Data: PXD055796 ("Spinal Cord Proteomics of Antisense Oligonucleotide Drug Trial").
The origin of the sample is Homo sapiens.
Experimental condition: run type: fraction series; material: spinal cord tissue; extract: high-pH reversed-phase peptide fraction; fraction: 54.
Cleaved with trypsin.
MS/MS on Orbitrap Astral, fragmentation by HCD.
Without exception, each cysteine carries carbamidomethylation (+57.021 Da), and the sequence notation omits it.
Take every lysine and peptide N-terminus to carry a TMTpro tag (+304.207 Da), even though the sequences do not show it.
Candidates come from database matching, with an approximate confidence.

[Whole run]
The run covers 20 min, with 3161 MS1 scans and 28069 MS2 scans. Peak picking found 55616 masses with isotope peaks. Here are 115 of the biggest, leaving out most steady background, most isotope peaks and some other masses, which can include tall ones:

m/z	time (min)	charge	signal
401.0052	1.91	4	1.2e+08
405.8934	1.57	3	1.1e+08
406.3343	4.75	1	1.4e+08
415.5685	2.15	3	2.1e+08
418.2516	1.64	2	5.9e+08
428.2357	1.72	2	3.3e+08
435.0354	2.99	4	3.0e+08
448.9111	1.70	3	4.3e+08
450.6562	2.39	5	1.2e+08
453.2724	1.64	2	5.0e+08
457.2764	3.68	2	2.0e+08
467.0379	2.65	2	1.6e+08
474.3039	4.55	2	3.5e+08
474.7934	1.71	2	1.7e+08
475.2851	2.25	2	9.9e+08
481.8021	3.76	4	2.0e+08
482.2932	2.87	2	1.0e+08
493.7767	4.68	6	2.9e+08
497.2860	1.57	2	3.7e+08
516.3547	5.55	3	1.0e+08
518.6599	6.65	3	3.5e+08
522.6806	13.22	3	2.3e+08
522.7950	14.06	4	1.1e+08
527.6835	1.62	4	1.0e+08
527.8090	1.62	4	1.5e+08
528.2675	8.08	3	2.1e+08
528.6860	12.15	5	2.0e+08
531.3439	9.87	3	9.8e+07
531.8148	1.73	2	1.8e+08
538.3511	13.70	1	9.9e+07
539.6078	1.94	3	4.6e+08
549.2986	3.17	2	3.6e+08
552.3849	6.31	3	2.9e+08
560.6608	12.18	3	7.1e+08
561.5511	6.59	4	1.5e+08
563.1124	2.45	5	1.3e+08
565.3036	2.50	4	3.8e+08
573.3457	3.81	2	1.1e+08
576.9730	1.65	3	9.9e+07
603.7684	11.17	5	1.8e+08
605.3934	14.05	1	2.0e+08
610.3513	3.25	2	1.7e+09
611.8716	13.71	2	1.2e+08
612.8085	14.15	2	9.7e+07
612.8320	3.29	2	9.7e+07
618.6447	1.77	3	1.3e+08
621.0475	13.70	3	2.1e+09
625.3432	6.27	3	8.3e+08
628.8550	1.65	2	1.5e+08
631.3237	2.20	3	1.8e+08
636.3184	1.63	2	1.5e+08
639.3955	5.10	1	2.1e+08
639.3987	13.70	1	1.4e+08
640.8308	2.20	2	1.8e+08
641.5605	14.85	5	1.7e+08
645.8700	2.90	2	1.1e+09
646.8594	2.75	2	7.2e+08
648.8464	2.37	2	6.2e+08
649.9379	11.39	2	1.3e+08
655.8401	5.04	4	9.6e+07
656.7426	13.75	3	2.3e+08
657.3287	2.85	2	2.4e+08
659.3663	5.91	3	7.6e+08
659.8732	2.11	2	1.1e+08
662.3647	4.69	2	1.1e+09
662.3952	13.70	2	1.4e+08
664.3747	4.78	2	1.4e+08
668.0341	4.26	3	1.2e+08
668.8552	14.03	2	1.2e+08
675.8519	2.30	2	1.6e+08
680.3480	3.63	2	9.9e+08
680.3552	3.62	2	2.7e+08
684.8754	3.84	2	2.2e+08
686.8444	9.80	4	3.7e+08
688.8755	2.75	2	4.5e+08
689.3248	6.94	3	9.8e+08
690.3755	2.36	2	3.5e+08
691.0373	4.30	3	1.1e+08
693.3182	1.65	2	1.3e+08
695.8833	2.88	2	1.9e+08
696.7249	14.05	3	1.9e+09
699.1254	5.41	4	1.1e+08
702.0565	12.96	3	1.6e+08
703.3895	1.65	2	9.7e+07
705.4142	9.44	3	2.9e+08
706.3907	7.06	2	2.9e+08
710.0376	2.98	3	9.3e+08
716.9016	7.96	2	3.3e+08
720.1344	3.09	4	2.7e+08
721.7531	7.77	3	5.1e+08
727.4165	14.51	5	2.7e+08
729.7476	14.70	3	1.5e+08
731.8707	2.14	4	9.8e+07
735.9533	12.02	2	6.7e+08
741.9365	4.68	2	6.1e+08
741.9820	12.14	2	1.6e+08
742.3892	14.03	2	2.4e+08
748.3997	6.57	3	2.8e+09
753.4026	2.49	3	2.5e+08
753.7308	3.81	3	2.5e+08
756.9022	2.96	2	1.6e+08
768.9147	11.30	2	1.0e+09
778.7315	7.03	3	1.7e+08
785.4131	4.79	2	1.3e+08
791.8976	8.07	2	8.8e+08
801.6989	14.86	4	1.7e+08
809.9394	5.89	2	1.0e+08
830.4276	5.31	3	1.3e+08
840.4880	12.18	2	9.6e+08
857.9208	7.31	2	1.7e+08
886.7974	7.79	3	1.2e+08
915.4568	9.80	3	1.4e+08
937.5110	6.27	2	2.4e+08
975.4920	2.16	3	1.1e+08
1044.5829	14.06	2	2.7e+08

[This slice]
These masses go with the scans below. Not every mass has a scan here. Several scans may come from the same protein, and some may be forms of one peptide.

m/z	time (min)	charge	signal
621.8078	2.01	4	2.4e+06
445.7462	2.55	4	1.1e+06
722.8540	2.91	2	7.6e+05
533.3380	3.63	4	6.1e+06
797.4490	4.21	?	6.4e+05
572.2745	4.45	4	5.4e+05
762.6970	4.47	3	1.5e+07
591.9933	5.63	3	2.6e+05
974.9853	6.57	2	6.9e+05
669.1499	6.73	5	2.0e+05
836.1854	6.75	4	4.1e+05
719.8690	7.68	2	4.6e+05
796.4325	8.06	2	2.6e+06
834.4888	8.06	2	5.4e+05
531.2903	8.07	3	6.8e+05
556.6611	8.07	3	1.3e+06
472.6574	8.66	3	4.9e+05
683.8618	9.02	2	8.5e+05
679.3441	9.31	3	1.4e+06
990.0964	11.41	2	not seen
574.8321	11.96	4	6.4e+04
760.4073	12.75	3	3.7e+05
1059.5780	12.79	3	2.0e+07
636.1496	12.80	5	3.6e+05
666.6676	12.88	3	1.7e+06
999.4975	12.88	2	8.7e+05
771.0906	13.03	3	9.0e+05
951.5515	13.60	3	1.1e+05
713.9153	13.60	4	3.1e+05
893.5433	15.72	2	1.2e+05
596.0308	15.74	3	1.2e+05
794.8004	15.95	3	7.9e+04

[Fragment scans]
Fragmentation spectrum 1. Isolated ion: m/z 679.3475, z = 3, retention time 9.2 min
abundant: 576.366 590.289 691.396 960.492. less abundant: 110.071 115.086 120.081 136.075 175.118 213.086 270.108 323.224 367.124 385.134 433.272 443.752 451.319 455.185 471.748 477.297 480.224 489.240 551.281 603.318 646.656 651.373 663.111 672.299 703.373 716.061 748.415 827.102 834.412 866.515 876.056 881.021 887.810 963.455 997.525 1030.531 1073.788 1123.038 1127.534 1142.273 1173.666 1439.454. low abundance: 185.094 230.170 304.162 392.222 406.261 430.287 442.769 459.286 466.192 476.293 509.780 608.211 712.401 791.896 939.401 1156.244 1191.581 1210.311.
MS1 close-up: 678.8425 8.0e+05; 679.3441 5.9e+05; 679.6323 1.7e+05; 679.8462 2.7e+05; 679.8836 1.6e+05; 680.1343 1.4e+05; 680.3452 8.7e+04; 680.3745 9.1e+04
Hits:
- TAVDGPDLEMLTGQER [confident]
Source protein: Peptidyl-prolyl cis-trans isomerase FKBP8 (FKBP8, Q14318)
Marked peaks: 175.118 (y1 +R); 304.162 (y2 +E); 489.240 (y4 +GQ); 590.289 (y5 +T); 703.373 (y6 +L); 834.412 (y7 +M); 963.455 (y8 +E); 406.261 (b1 +T); 477.297 (b2 +A); 576.366 (b3 +V); 691.396 (b4 +D); 748.415 (b5 +G); 960.492 (b7 +PD); 459.286 (b2-H2O); 213.086 (PD internal); 270.108 (DGP internal); 385.134 (DGPD internal)

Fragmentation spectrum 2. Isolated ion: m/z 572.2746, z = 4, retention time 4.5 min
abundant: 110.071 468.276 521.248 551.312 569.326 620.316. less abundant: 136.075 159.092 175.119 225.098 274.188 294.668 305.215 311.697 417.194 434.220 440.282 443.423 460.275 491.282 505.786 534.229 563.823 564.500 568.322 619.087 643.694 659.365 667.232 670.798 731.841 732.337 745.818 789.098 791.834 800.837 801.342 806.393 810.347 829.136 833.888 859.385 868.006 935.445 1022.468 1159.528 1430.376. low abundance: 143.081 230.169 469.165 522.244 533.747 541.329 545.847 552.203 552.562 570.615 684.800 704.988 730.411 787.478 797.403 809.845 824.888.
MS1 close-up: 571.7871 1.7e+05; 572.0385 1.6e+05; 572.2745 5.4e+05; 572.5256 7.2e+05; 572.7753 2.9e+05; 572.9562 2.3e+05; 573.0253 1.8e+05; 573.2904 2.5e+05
Hits:
- YTVQDESHSEWVSCVR [confident]
Source protein: Small ribosomal subunit protein RACK1 (RACK1, P63244)
Marked peaks: 175.119 (y1 +R); 274.188 (y2 +V); 434.220 (y3 +C); 521.248 (y4 +S); 620.316 (y5 +V); 806.393 (y6 +W); 935.445 (y7 +E); 1022.468 (y8 +S); 1159.528 (y9 +H); 745.818 (y12^2 +DES); 809.845 (y13^2 +Q); 859.385 (y14^2 +V); 468.276 (b1 +Y); 569.326 (b2 +T); 833.888 (b11^2); 417.194 (y3-NH3); 800.837 (y13-H2O^2); 801.342 (y13-NH3^2); 551.312 (b2-H2O); 731.841 (b10-H2O^2); 732.337 (b10-NH3^2); 824.888 (b11-H2O^2); 440.282 (a1); 541.329 (a2); 225.098 (SH internal); 469.165 (DESH internal); 110.071 (imm H); 136.075 (imm Y); 159.092 (imm W); 305.215 (cleaved tag); 810.347 (y13^2 iso1)

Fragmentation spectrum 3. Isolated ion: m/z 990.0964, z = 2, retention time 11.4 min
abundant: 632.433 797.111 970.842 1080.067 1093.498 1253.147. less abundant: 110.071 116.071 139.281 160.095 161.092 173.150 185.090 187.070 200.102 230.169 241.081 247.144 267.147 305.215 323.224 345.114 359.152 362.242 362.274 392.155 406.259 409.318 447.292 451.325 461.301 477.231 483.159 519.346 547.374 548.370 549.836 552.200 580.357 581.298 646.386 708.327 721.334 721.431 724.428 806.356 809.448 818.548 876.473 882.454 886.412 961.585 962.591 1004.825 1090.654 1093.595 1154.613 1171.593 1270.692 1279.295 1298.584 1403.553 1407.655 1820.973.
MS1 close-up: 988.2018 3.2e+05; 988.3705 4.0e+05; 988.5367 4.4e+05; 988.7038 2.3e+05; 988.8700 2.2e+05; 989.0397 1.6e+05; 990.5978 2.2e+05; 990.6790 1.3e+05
Hits:
- TIIPLISQCTPK [probable]
Source protein: Malate dehydrogenase, mitochondrial (MDH2, P40926)
Marked peaks: 451.325 (y1 +K); 548.370 (y2 +P); 809.448 (y4 +CT); 406.259 (b1 +T); 519.346 (b2 +I); 632.433 (b3 +I); 305.215 (cleaved tag)

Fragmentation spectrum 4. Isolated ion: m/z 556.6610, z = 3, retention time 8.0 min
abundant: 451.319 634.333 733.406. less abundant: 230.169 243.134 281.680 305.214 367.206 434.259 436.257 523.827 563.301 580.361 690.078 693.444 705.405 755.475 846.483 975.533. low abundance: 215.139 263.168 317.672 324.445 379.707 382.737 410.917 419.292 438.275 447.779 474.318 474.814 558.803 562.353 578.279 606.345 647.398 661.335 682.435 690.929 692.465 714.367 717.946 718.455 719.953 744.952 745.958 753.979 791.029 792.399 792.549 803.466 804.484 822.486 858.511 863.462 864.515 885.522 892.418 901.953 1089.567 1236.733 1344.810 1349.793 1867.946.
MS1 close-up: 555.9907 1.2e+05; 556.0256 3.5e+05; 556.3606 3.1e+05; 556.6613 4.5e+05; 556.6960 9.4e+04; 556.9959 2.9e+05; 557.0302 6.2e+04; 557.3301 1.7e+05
Hits:
- EEAVLELEK [confident]
Source protein: Tyrosine-protein kinase Fer (FER, P16591)
Marked peaks: 451.319 (y1 +K); 580.361 (y2 +E); 693.444 (y3 +L); 822.486 (y4 +E); 434.259 (b1 +E); 563.301 (b2 +E); 634.333 (b3 +A); 733.406 (b4 +V); 846.483 (b5 +L); 975.533 (b6 +E); 562.353 (y2-H2O); 281.680 (y2-H2O^2); 804.484 (y4-H2O); 606.345 (a3); 705.405 (a4); 215.139 (LE-CO internal); 243.134 (LE internal); 305.214 (cleaved tag)

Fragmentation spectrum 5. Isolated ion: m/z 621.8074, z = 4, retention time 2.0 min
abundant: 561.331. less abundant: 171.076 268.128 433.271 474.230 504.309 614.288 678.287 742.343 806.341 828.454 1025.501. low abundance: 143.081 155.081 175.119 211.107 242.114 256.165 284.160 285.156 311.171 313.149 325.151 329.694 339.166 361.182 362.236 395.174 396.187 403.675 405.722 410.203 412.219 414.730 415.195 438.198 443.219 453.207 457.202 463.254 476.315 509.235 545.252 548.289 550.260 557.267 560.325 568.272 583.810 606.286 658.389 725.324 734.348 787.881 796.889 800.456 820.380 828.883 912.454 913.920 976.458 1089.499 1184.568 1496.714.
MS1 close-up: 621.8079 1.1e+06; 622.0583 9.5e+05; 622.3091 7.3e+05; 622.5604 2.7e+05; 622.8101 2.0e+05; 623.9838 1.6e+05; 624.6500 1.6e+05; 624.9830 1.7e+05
Hits:
- GAAGPP[Oxidation]GPP[Oxidation]GAAGTP[Oxidation]GLQGM[Oxidation]P[Oxidation]GER [likely]
Source protein: Collagen alpha-1(III) chain (COL3A1, P02461), if the peptide is right
Marked peaks: 175.119 (y1 +R); 361.182 (y3 +GE); 474.230 (y4 +P[Oxidation]); 678.287 (y6 +GM[Oxidation]); 806.341 (y7 +Q); 403.675 (y7^2); 976.458 (y9 +GL); 1089.499 (y10 +P[Oxidation]); 545.252 (y10^2); 828.883 (y17^2); 913.920 (y19^2 +P[Oxidation]G); 362.236 (b1 +G); 433.271 (b2 +A); 504.309 (b3 +A); 561.331 (b4 +G); 658.389 (b5 +P); 828.454 (b7 +P[Oxidation]G); 457.202 (y4-NH3); 557.267 (y5-CH4SO); 614.288 (y6-CH4SO); 742.343 (y7-CH4SO); 912.454 (y9-CH4SO); 1025.501 (y10-CH4SO); 796.889 (y17-CH4SO^2); 476.315 (a3); 800.456 (a7); 143.081 (AA internal); 155.081 (GP internal); 171.076 (P[Oxidation]G internal); 211.107 (PP[Oxidation] internal); 242.114 (P[Oxidation]GA internal); 268.128 (GPP[Oxidation] internal); 284.160 (P[Oxidation]GL internal); 313.149 (P[Oxidation]GAA internal); 325.151 (GPP[Oxidation]G internal); 339.166 (AGPP[Oxidation] internal); 410.203 (PP[Oxidation]GAA internal); 412.219 (P[Oxidation]GLQ internal); 438.198 (P[Oxidation]GPP[Oxidation]G internal); 509.235 (P[Oxidation]GPP[Oxidation]GA internal)

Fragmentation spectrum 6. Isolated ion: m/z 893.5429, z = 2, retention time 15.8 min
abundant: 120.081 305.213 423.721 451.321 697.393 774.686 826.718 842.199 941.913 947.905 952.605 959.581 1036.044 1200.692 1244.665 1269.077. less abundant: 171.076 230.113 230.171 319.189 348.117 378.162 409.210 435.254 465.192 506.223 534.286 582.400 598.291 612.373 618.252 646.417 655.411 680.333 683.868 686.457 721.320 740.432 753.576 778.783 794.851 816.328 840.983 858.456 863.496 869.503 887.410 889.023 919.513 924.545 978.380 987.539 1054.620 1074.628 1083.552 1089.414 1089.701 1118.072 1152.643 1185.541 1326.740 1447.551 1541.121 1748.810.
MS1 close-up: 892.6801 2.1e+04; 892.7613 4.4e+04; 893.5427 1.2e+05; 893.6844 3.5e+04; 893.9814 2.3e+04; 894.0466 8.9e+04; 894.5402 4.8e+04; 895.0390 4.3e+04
Hits:
- ILDLCVLFGK [probable]
Source protein: Activating signal cointegrator 1 complex subunit 2 (ASCC2, Q9H1I8)
Marked peaks: 451.321 (y1 +K); 655.411 (y3 +FG); 646.417 (b3 +ILD); 919.513 (b5 +LC); 120.081 (imm F); 305.213 (cleaved tag)

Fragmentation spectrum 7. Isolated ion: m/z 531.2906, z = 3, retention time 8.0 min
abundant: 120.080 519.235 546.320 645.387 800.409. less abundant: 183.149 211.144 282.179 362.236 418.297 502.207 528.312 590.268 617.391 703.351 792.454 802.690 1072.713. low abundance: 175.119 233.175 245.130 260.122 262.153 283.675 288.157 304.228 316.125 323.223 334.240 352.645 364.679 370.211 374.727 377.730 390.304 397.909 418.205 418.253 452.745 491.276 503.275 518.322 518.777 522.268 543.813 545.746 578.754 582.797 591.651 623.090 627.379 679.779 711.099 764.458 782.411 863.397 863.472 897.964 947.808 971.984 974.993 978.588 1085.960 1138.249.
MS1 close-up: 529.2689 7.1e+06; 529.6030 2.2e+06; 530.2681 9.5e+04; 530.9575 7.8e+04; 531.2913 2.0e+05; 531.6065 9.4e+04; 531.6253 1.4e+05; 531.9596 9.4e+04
Hits:
- GPSVFPLAPCSR [confident]
Source protein: Immunoglobulin heavy constant gamma 2 (IGHG2, P01859) (or a close relative)
Marked peaks: 175.119 (y1 +R); 262.153 (y2 +S); 519.235 (y4 +PC); 260.122 (y4^2); 590.268 (y5 +A); 703.351 (y6 +L); 800.409 (y7 +P); 362.236 (b1 +G); 546.320 (b3 +PS); 645.387 (b4 +V); 792.454 (b5 +F); 502.207 (y4-NH3); 528.312 (b3-H2O); 627.379 (b4-H2O); 334.240 (a1); 518.322 (a3); 617.391 (a4); 764.458 (a5); 183.149 (PL-CO internal); 211.144 (PL internal); 245.130 (FP internal); 282.179 (PLA internal); 120.080 (imm F)

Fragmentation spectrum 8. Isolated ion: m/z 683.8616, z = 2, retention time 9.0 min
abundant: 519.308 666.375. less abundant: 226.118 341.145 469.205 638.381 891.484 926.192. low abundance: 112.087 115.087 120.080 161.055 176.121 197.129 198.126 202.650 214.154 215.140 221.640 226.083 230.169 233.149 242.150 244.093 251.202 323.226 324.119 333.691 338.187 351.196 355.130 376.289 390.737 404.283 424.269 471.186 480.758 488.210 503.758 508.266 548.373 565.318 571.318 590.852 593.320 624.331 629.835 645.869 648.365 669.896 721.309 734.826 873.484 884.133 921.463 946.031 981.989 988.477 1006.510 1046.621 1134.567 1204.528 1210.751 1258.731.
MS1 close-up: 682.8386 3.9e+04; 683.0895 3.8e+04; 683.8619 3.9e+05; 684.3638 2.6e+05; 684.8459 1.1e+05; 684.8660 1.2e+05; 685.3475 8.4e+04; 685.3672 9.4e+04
Hits:
- VDFPQDQLT [confident]
Source protein: Malate dehydrogenase, mitochondrial (MDH2, P40926)
Marked peaks: 233.149 (y2 +LT); 404.283 (b1 +V); 519.308 (b2 +D); 666.375 (b3 +F); 891.484 (b5 +PQ); 1006.510 (b6 +D); 1134.567 (b7 +Q); 215.140 (y2-H2O); 648.365 (b3-H2O); 873.484 (b5-H2O); 376.289 (a1); 638.381 (a3); 214.154 (QL-CO internal); 226.118 (PQ internal); 242.150 (QL internal); 244.093 (QD internal); 341.145 (PQD internal); 469.205 (PQDQ internal); 488.210 (DFPQ internal); 120.080 (imm F)

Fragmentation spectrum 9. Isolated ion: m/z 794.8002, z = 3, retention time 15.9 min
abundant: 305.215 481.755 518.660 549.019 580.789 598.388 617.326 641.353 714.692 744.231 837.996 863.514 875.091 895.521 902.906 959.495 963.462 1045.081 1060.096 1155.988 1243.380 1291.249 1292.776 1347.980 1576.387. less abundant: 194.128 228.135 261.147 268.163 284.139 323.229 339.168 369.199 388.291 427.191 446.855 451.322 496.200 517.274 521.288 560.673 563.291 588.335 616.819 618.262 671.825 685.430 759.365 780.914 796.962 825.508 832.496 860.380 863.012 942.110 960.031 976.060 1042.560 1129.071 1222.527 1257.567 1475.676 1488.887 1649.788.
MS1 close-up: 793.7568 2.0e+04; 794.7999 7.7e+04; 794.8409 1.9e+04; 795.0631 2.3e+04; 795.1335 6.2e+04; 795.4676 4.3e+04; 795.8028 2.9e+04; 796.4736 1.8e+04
Hits:
- MGFPPGAAQALVLQVFK [possible]
Source protein: NudC domain-containing protein 3 (NUDCD3, Q8IVD9), if the peptide is right
Marked peaks: 451.322 (y1 +K); 598.388 (y2 +F); 825.508 (y4 +QV); 863.514 (y14-NH3^2); 305.215 (cleaved tag)

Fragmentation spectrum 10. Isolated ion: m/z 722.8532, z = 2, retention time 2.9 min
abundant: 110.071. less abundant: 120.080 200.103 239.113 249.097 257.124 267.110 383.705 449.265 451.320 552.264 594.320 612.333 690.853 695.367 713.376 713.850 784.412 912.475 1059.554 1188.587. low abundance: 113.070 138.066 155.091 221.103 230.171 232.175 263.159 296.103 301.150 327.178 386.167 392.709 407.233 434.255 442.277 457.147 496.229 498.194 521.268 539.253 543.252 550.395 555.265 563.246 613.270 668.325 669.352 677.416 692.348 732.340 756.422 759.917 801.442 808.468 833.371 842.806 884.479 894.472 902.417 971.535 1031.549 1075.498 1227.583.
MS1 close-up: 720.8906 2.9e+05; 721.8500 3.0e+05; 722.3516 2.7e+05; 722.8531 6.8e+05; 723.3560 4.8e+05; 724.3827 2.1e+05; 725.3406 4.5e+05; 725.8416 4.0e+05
Hits:
- GSYTAQFEHT [confident]
Source protein: Methionine aminopeptidase 2 (METAP2, P50579)
Marked peaks: 257.124 (y2 +HT); 386.167 (y3 +E); 732.340 (y6 +AQF); 833.371 (y7 +T); 449.265 (b2 +GS); 612.333 (b3 +Y); 713.376 (b4 +T); 784.412 (b5 +A); 912.475 (b6 +Q); 1059.554 (b7 +F); 1188.587 (b8 +E); 239.113 (y2-H2O); 594.320 (b3-H2O); 695.367 (b4-H2O); 894.472 (b6-H2O); 756.422 (a5); 884.479 (a6); 1031.549 (a7); 713.850 (precursor-H2O^2); 200.103 (AQ internal); 249.097 (EH-H2O internal); 267.110 (EH internal); 301.150 (TAQ internal); 110.071 (imm H); 120.080 (imm F)

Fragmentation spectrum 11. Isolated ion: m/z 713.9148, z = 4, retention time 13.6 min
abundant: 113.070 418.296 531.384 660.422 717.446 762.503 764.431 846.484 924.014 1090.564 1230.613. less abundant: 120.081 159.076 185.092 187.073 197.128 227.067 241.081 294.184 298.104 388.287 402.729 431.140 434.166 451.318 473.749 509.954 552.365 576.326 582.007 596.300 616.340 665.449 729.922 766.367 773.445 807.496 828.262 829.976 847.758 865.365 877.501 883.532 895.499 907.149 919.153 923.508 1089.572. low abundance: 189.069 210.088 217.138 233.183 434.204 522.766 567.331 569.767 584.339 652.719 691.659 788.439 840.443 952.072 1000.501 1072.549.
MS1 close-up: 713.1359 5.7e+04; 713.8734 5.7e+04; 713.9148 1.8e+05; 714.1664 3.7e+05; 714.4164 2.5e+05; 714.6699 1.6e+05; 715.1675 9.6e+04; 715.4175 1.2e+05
Hits:
- GAPRPPPSSPPLSIMGLMPLTK [probable]
Source protein: Gamma-aminobutyric acid type B receptor subunit 2 (GABBR2, O75899)
Marked peaks: 451.318 (y1 +K); 552.365 (y2 +T); 665.449 (y3 +L); 762.503 (y4 +P); 576.326 (b9^2); 729.922 (b12^2 +PPL); 773.445 (b13^2 +S); 829.976 (b14^2 +I); 895.499 (b15^2 +M); 924.014 (b16^2 +G); 616.340 (b10-NH3^2); 764.431 (b13-H2O^2)

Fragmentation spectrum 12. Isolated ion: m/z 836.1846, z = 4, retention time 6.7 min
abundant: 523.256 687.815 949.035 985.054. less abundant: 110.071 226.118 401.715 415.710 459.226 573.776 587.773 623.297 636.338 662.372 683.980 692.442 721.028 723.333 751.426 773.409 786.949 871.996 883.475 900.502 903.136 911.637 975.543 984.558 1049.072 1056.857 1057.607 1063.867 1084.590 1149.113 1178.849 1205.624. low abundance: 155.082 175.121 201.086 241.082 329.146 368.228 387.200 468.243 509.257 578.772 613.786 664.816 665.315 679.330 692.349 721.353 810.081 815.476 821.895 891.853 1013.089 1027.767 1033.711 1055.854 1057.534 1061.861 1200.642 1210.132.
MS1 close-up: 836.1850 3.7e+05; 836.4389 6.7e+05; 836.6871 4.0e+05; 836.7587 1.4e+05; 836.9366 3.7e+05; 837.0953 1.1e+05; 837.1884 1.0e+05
Hits:
- EMAHGSQEAEAPGAVAGAAEVPREPPILPR [confident]
Source protein: NudC domain-containing protein 3 (NUDCD3, Q8IVD9)
Marked peaks: 175.121 (y1 +R); 692.442 (y6); 751.426 (y14^2); 786.949 (y15^2 +A); 871.996 (y17^2 +AV); 900.502 (y18^2 +G); 949.035 (y19^2 +P); 984.558 (y20^2 +A); 1049.072 (y21^2 +E); 1084.590 (y22^2 +A); 1149.113 (y23^2 +E); 636.338 (b3 +EMA); 387.200 (b4^2 +H); 415.710 (b5^2 +G); 459.226 (b6^2 +S); 523.256 (b7^2 +Q); 587.773 (b8^2 +E); 623.297 (b9^2 +A); 687.815 (b10^2 +E); 723.333 (b11^2 +A); 368.228 (y3-NH3); 1057.607 (y9-NH3); 975.543 (y20-H2O^2); 578.772 (b8-H2O^2); 155.082 (PG internal); 201.086 (EA internal); 226.118 (APG internal); 329.146 (QEA internal); 110.071 (imm H)

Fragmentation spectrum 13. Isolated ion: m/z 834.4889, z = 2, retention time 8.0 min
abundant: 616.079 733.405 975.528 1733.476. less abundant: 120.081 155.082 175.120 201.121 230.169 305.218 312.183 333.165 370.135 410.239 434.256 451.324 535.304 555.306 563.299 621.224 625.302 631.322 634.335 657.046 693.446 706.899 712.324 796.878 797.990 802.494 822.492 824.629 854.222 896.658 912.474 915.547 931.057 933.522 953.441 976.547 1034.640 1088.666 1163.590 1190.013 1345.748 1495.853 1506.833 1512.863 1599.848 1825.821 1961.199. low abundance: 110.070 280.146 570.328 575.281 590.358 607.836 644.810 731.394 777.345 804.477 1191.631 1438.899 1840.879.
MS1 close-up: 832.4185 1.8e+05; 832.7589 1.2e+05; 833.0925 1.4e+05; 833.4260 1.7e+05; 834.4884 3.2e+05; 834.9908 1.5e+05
The same neutral mass as scan 4, in a different charge state and at about the same time. Shared peaks include that scan's b1, b2, b3, b4, b6, y1, y3 and y4.
Hits:
- EEAVLELEK [confident]
Source protein: Tyrosine-protein kinase Fer (FER, P16591)
Marked peaks: 451.324 (y1 +K); 693.446 (y3 +LE); 822.492 (y4 +E); 1034.640 (y6 +VL); 434.256 (b1 +E); 563.299 (b2 +E); 634.335 (b3 +A); 733.405 (b4 +V); 975.528 (b6 +LE); 804.477 (y4-H2O); 535.304 (a2)

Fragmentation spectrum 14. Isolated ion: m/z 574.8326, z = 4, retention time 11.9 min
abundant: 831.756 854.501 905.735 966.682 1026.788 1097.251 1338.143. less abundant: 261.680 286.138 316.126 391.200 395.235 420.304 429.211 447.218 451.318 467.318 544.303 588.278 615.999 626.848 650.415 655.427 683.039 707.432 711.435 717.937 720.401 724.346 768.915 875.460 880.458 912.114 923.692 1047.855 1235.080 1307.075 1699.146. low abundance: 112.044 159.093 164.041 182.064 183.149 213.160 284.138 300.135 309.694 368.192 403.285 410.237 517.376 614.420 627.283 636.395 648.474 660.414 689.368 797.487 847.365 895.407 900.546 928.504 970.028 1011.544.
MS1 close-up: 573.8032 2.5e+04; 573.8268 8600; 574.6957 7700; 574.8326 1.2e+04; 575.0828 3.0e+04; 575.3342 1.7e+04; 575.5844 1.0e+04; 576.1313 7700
Hits:
- HFYQPIWTLVGAGAK [confident]
Source protein: Sulfide:quinone oxidoreductase, mitochondrial (SQOR, Q9Y6N5)
Marked peaks: 451.318 (y1 +K); 261.680 (y2^2 +A); 650.415 (y4 +AG); 707.432 (y5 +G); 660.414 (y10^2); 854.501 (y13^2 +YQP); 880.458 (b4); 689.368 (b8^2); 159.093 (imm W)

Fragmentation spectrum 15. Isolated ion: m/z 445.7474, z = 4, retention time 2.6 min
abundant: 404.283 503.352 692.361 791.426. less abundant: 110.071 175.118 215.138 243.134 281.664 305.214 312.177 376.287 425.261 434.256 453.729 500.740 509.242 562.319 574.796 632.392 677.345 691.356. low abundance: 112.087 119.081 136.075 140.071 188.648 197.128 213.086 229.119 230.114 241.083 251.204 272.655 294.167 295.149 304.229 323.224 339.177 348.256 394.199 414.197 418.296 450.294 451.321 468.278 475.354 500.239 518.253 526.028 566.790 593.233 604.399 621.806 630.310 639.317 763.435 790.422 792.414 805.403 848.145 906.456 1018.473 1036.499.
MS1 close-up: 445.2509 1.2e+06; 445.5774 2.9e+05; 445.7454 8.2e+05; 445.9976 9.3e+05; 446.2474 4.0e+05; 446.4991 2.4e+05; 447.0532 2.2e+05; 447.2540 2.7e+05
Hits:
- VVELETQDHIHR [confident]
Source protein: EVI5-like protein (EVI5L, Q96CN4)
Marked peaks: 175.118 (y1 +R); 312.177 (y2 +H); 425.261 (y3 +I); 562.319 (y4 +H); 281.664 (y4^2); 677.345 (y5 +D); 339.177 (y5^2); 805.403 (y6 +Q); 906.456 (y7 +T); 453.729 (y7^2); 518.253 (y8^2 +E); 574.796 (y9^2 +L); 639.317 (y10^2 +E); 404.283 (b1 +V); 503.352 (b2 +V); 632.392 (b3 +E); 294.167 (y2-H2O); 295.149 (y2-NH3); 394.199 (y6-H2O^2); 1018.473 (y8-NH3); 509.242 (y8-H2O^2); 630.310 (y10-H2O^2); 376.287 (a1); 475.354 (a2); 604.399 (a3); 215.138 (EL-CO internal); 229.119 (VE internal); 230.114 (TQ internal); 243.134 (EL internal); 110.071 (imm H); 112.087 (imm R-NH3); 305.214 (cleaved tag)

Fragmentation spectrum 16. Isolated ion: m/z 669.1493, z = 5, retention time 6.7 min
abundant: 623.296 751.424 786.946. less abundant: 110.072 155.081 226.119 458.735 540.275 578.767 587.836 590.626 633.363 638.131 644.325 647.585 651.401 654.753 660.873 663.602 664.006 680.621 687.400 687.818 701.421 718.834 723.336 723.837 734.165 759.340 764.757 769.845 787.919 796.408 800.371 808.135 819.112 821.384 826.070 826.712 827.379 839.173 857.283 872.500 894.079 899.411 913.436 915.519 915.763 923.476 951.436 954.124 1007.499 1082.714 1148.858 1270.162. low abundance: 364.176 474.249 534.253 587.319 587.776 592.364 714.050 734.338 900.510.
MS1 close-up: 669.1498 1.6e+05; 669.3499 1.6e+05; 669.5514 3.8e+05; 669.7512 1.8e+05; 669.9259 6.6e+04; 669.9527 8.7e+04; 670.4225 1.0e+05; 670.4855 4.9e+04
The same neutral mass as scan 12, in a different charge state and at about the same time. Shared peaks include scan 12's b8^2, b9^2, b10^2, b11^2, y14^2, y15^2 and y18^2.
Hits:
- EMAHGSQEAEAPGAVAGAAEVPREPPILPR [probable]
Source protein: NudC domain-containing protein 3 (NUDCD3, Q8IVD9)
Marked peaks: 687.400 (y12^2); 751.424 (y14^2 +GA); 786.946 (y15^2 +A); 900.510 (y18^2 +GAV); 587.776 (b8^2); 623.296 (b9^2 +A); 687.818 (b10^2 +E); 723.336 (b11^2 +A); 800.371 (b13^2 +PG); 578.767 (b8-H2O^2); 827.379 (b14-NH3^2); 226.119 (APG internal); 110.072 (imm H); 723.837 (b11^2 iso1)

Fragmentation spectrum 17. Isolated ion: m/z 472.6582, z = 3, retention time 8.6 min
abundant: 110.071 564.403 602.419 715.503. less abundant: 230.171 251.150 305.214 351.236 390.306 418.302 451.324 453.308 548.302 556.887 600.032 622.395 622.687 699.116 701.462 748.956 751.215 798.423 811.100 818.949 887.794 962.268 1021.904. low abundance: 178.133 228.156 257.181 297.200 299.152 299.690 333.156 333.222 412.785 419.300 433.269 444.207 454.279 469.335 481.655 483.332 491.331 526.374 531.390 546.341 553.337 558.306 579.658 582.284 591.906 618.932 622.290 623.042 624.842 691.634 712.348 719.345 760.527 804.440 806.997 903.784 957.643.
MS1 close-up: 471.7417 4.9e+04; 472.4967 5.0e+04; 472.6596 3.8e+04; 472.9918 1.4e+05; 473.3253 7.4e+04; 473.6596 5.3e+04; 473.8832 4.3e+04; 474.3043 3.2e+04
Hits:
- ALLIHLK [unlikely]
Source protein: Otoferlin (OTOF, Q9HC10), if the peptide is right
Marked peaks: 451.324 (y1 +K); 564.403 (y2 +L); 701.462 (y3 +H); 351.236 (y3^2); 602.419 (b3 +ALL); 715.503 (b4 +I); 110.071 (imm H); 305.214 (cleaved tag)

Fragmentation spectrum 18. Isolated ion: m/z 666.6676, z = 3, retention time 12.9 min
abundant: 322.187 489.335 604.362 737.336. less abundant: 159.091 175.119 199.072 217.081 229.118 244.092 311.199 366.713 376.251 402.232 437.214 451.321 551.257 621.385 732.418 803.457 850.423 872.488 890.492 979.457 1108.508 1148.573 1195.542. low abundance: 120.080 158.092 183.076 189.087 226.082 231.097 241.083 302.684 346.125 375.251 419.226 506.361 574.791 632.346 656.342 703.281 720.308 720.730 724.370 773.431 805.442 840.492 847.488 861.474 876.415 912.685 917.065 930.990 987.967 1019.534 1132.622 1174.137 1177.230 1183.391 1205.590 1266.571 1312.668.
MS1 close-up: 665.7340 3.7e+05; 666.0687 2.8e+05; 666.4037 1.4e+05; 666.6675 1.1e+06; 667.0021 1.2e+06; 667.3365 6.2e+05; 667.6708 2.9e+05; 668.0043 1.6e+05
Hits:
- ALDQASEEIWNDFR [confident]
Source protein: Methionine aminopeptidase 2 (METAP2, P50579)
Marked peaks: 175.119 (y1 +R); 322.187 (y2 +F); 437.214 (y3 +D); 551.257 (y4 +N); 737.336 (y5 +W); 850.423 (y6 +I); 979.457 (y7 +E); 1108.508 (y8 +E); 1195.542 (y9 +S); 1266.571 (y10 +A); 376.251 (b1 +A); 489.335 (b2 +L); 604.362 (b3 +D); 732.418 (b4 +Q); 803.457 (b5 +A); 890.492 (b6 +S); 1019.534 (b7 +E); 1148.573 (b8 +E); 158.092 (y1-NH3); 720.308 (y5-NH3); 189.087 (SE-CO internal); 199.072 (SE-H2O internal); 217.081 (SE internal); 229.118 (LD internal); 244.092 (DQ internal); 346.125 (SEE internal); 120.080 (imm F); 159.091 (imm W)

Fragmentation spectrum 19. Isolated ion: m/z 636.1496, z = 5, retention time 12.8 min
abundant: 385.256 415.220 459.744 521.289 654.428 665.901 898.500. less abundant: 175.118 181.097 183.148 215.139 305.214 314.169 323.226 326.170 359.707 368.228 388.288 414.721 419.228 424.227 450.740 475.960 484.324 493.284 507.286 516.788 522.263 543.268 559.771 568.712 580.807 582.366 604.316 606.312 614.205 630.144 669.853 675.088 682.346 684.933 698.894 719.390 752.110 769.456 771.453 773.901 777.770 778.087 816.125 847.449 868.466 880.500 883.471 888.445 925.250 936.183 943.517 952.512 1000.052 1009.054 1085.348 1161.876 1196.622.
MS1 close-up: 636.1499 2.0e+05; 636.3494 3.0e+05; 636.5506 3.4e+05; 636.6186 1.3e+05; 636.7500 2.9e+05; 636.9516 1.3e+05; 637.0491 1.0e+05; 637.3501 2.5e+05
Hits:
- SEPTQALELTEDDIKEDGIVPLR [confident]
Source protein: Thioredoxin-like protein 1 (TXNL1, O43396)
Marked peaks: 175.118 (y1 +R); 385.256 (y3 +PL); 484.324 (y4 +V); 654.428 (y6 +GI); 769.456 (y7 +D); 898.500 (y8 +E); 665.901 (y9^2 +K); 952.512 (y14^2); 1009.054 (y15^2 +L); 521.289 (b2 +SE); 719.390 (b4 +PT); 847.449 (b5 +Q); 368.228 (y3-NH3); 771.453 (y11-NH3^2); 943.517 (y14-H2O^2); 1000.052 (y15-H2O^2); 314.169 (ALE internal); 305.214 (cleaved tag)

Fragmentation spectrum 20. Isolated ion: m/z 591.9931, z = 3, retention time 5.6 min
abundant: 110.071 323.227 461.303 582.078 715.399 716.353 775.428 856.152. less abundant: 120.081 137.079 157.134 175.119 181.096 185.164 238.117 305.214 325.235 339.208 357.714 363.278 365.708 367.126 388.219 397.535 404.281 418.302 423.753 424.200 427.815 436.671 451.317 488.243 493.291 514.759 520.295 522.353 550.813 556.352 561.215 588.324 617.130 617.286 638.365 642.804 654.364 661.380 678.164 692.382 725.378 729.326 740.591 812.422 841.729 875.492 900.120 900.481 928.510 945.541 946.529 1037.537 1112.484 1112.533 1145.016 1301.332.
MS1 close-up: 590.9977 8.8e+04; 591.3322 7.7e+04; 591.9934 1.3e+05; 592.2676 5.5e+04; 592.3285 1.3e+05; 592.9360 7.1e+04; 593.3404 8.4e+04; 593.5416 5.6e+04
Hits:
- VGAENVAIVEPSER [confident]
Source protein: Sulfide:quinone oxidoreductase, mitochondrial (SQOR, Q9Y6N5)
Marked peaks: 175.119 (y1 +R); 488.243 (y4 +PSE); 617.286 (y5 +E); 716.353 (y6 +V); 900.481 (y8 +AI); 404.281 (b1 +V); 461.303 (b2 +G); 661.380 (b4 +AE); 775.428 (b5 +N); 945.541 (b7 +VA); 812.422 (y7-NH3); 928.510 (b7-NH3); 305.214 (cleaved tag)

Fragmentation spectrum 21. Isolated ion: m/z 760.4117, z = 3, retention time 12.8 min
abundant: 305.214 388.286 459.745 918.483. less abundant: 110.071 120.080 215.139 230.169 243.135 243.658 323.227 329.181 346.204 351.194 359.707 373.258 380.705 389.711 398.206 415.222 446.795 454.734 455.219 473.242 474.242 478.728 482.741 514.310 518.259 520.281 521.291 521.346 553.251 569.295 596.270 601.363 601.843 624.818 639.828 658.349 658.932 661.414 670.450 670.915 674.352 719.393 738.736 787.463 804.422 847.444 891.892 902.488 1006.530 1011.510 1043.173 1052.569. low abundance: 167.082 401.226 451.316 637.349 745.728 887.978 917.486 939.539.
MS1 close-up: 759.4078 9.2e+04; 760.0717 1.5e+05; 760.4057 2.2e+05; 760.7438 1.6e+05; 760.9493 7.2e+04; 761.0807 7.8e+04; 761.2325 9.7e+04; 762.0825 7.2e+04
Hits:
- SEPTQALELTEDD[Dehydrated]IK [unlikely]
Source protein: Thioredoxin-like protein 1 (TXNL1, O43396), if the peptide is right
Marked peaks: 451.316 (y1 +K); 661.414 (y3 +D[Dehydrated]I); 1006.530 (y6 +TED); 521.291 (b2 +SE); 719.393 (b4 +PT); 847.444 (b5 +Q); 918.483 (b6 +A); 305.214 (cleaved tag)

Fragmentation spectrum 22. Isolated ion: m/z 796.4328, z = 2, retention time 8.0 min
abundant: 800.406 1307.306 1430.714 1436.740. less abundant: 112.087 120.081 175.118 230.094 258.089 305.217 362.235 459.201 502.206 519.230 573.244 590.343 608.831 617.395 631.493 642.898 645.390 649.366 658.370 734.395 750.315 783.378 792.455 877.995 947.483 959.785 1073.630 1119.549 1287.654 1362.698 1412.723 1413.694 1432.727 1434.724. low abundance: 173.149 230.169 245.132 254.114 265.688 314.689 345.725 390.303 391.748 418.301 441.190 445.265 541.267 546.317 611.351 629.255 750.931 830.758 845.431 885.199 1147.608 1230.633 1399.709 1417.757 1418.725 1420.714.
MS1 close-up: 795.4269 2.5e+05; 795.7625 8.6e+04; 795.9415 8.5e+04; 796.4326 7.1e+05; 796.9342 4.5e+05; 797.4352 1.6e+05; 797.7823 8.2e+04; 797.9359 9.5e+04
The same neutral mass as scan 7, in a different charge state and at about the same time. Recurring here: that scan's b1, b3, b4, b5, y1, y4 and y7.
Hits:
- GPSVFPLAPCSR [confident]
Source protein: Immunoglobulin heavy constant gamma 2 (IGHG2, P01859) (or a close relative)
Marked peaks: 175.118 (y1 +R); 519.230 (y4 +PCS); 800.406 (y7 +PLA); 947.483 (y8 +F); 1230.633 (y11 +PSV); 362.235 (b1 +G); 546.317 (b3 +PS); 645.390 (b4 +V); 792.455 (b5 +F); 1073.630 (b8 +PLA); 1417.757 (b11 +PCS); 502.206 (y4-NH3); 573.244 (y5-NH3); 783.378 (y7-NH3); 1399.709 (b11-H2O); 617.395 (a4); 112.087 (imm R-NH3); 120.081 (imm F); 305.217 (cleaved tag)

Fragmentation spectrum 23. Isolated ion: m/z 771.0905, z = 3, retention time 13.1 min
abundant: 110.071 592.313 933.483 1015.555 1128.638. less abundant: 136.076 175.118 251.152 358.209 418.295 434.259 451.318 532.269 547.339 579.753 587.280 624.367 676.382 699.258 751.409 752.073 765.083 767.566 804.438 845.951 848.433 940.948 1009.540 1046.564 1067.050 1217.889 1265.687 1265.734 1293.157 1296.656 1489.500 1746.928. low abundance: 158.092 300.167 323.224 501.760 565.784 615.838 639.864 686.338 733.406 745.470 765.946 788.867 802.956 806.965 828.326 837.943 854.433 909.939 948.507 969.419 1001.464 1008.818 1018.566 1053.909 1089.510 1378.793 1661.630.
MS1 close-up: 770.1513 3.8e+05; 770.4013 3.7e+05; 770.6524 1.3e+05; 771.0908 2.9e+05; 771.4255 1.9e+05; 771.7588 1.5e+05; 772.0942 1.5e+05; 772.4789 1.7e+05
Hits:
- EIEQELHLAQAEIQSLR [confident]
Source protein: Coiled-coil domain-containing protein 136 (CCDC136, Q96JN2)
Marked peaks: 175.118 (y1 +R); 1015.555 (y9); 1128.638 (y10 +L); 1265.687 (y11 +H); 1378.793 (y12 +L); 434.259 (b1 +E); 547.339 (b2 +I); 676.382 (b3 +E); 804.438 (b4 +Q); 933.483 (b5 +E); 1046.564 (b6 +L); 592.313 (b7^2 +H); 848.433 (b12^2); 158.092 (y1-NH3); 358.209 (y3-NH3); 1746.928 (y15-H2O); 639.864 (b8-H2O^2); 1018.566 (a6); 765.083 (precursor-H2O^3); 110.071 (imm H)

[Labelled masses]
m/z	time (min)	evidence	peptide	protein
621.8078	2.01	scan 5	GAAGPP[Oxidation]GPP[Oxidation]GAAGTP[Oxidation]GLQGM[Oxidation]P[Oxidation]GER (uncertain)	COL3A1, if the peptide is right
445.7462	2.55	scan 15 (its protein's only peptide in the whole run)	VVELETQDHIHR	EVI5L (rests on one peptide)
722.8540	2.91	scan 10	GSYTAQFEHT	METAP2
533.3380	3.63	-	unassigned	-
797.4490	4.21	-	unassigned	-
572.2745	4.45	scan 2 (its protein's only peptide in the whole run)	YTVQDESHSEWVSCVR	RACK1 (rests on one peptide)
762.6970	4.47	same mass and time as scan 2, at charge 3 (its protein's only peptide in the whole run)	YTVQDESHSEWVSCVR	RACK1 (rests on one peptide)
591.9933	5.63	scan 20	VGAENVAIVEPSER	SQOR
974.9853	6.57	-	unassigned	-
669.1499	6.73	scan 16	EMAHGSQEAEAPGAVAGAAEVPREPPILPR	NUDCD3
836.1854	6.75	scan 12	EMAHGSQEAEAPGAVAGAAEVPREPPILPR	NUDCD3
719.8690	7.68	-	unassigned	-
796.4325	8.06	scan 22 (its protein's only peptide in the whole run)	GPSVFPLAPCSR	IGHG2 (or a close relative) (rests on one peptide)
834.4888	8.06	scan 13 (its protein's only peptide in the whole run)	EEAVLELEK	FER (rests on one peptide)
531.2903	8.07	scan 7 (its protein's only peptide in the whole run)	GPSVFPLAPCSR	IGHG2 (or a close relative) (rests on one peptide)
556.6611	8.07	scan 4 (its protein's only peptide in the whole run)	EEAVLELEK	FER (rests on one peptide)
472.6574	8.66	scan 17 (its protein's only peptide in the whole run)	ALLIHLK (only a guess)	OTOF, if the peptide is right (rests on one peptide)
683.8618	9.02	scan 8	VDFPQDQLT	MDH2
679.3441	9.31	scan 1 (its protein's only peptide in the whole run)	TAVDGPDLEMLTGQER	FKBP8 (rests on one peptide)
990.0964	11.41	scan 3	TIIPLISQCTPK	MDH2
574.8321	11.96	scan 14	HFYQPIWTLVGAGAK	SQOR
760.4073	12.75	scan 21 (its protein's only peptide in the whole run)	SEPTQALELTEDD[Dehydrated]IK (only a guess)	TXNL1, if the peptide is right (rests on one peptide)
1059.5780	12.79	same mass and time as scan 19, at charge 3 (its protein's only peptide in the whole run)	SEPTQALELTEDDIKEDGIVPLR	TXNL1 (rests on one peptide)
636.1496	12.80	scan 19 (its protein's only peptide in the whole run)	SEPTQALELTEDDIKEDGIVPLR	TXNL1 (rests on one peptide)
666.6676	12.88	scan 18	ALDQASEEIWNDFR	METAP2
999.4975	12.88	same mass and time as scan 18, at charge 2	ALDQASEEIWNDFR	METAP2
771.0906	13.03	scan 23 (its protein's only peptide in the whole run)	EIEQELHLAQAEIQSLR	CCDC136 (rests on one peptide)
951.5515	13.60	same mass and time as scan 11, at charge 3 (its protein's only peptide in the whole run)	GAPRPPPSSPPLSIMGLMPLTK	GABBR2 (rests on one peptide)
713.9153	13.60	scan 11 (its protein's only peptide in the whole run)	GAPRPPPSSPPLSIMGLMPLTK	GABBR2 (rests on one peptide)
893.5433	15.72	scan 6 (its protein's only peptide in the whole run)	ILDLCVLFGK	ASCC2 (rests on one peptide)
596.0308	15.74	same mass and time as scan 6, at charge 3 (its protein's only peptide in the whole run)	ILDLCVLFGK	ASCC2 (rests on one peptide)
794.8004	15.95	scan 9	MGFPPGAAQALVLQVFK (uncertain)	NUDCD3, if the peptide is right

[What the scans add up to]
- Scans 3 and 8: 2 peptides of Malate dehydrogenase, mitochondrial (MDH2, P40926). These scans cover residues 204-224 of its 338 residues.
- Scans 10 and 18: 2 peptides of Methionine aminopeptidase 2 (METAP2, P50579). These scans cover residues 157-170 and 452-461 of its 478 residues.
- Scans 14 and 20: 2 peptides of Sulfide:quinone oxidoreductase, mitochondrial (SQOR, Q9Y6N5). These scans cover residues 66-94 of its 450 residues.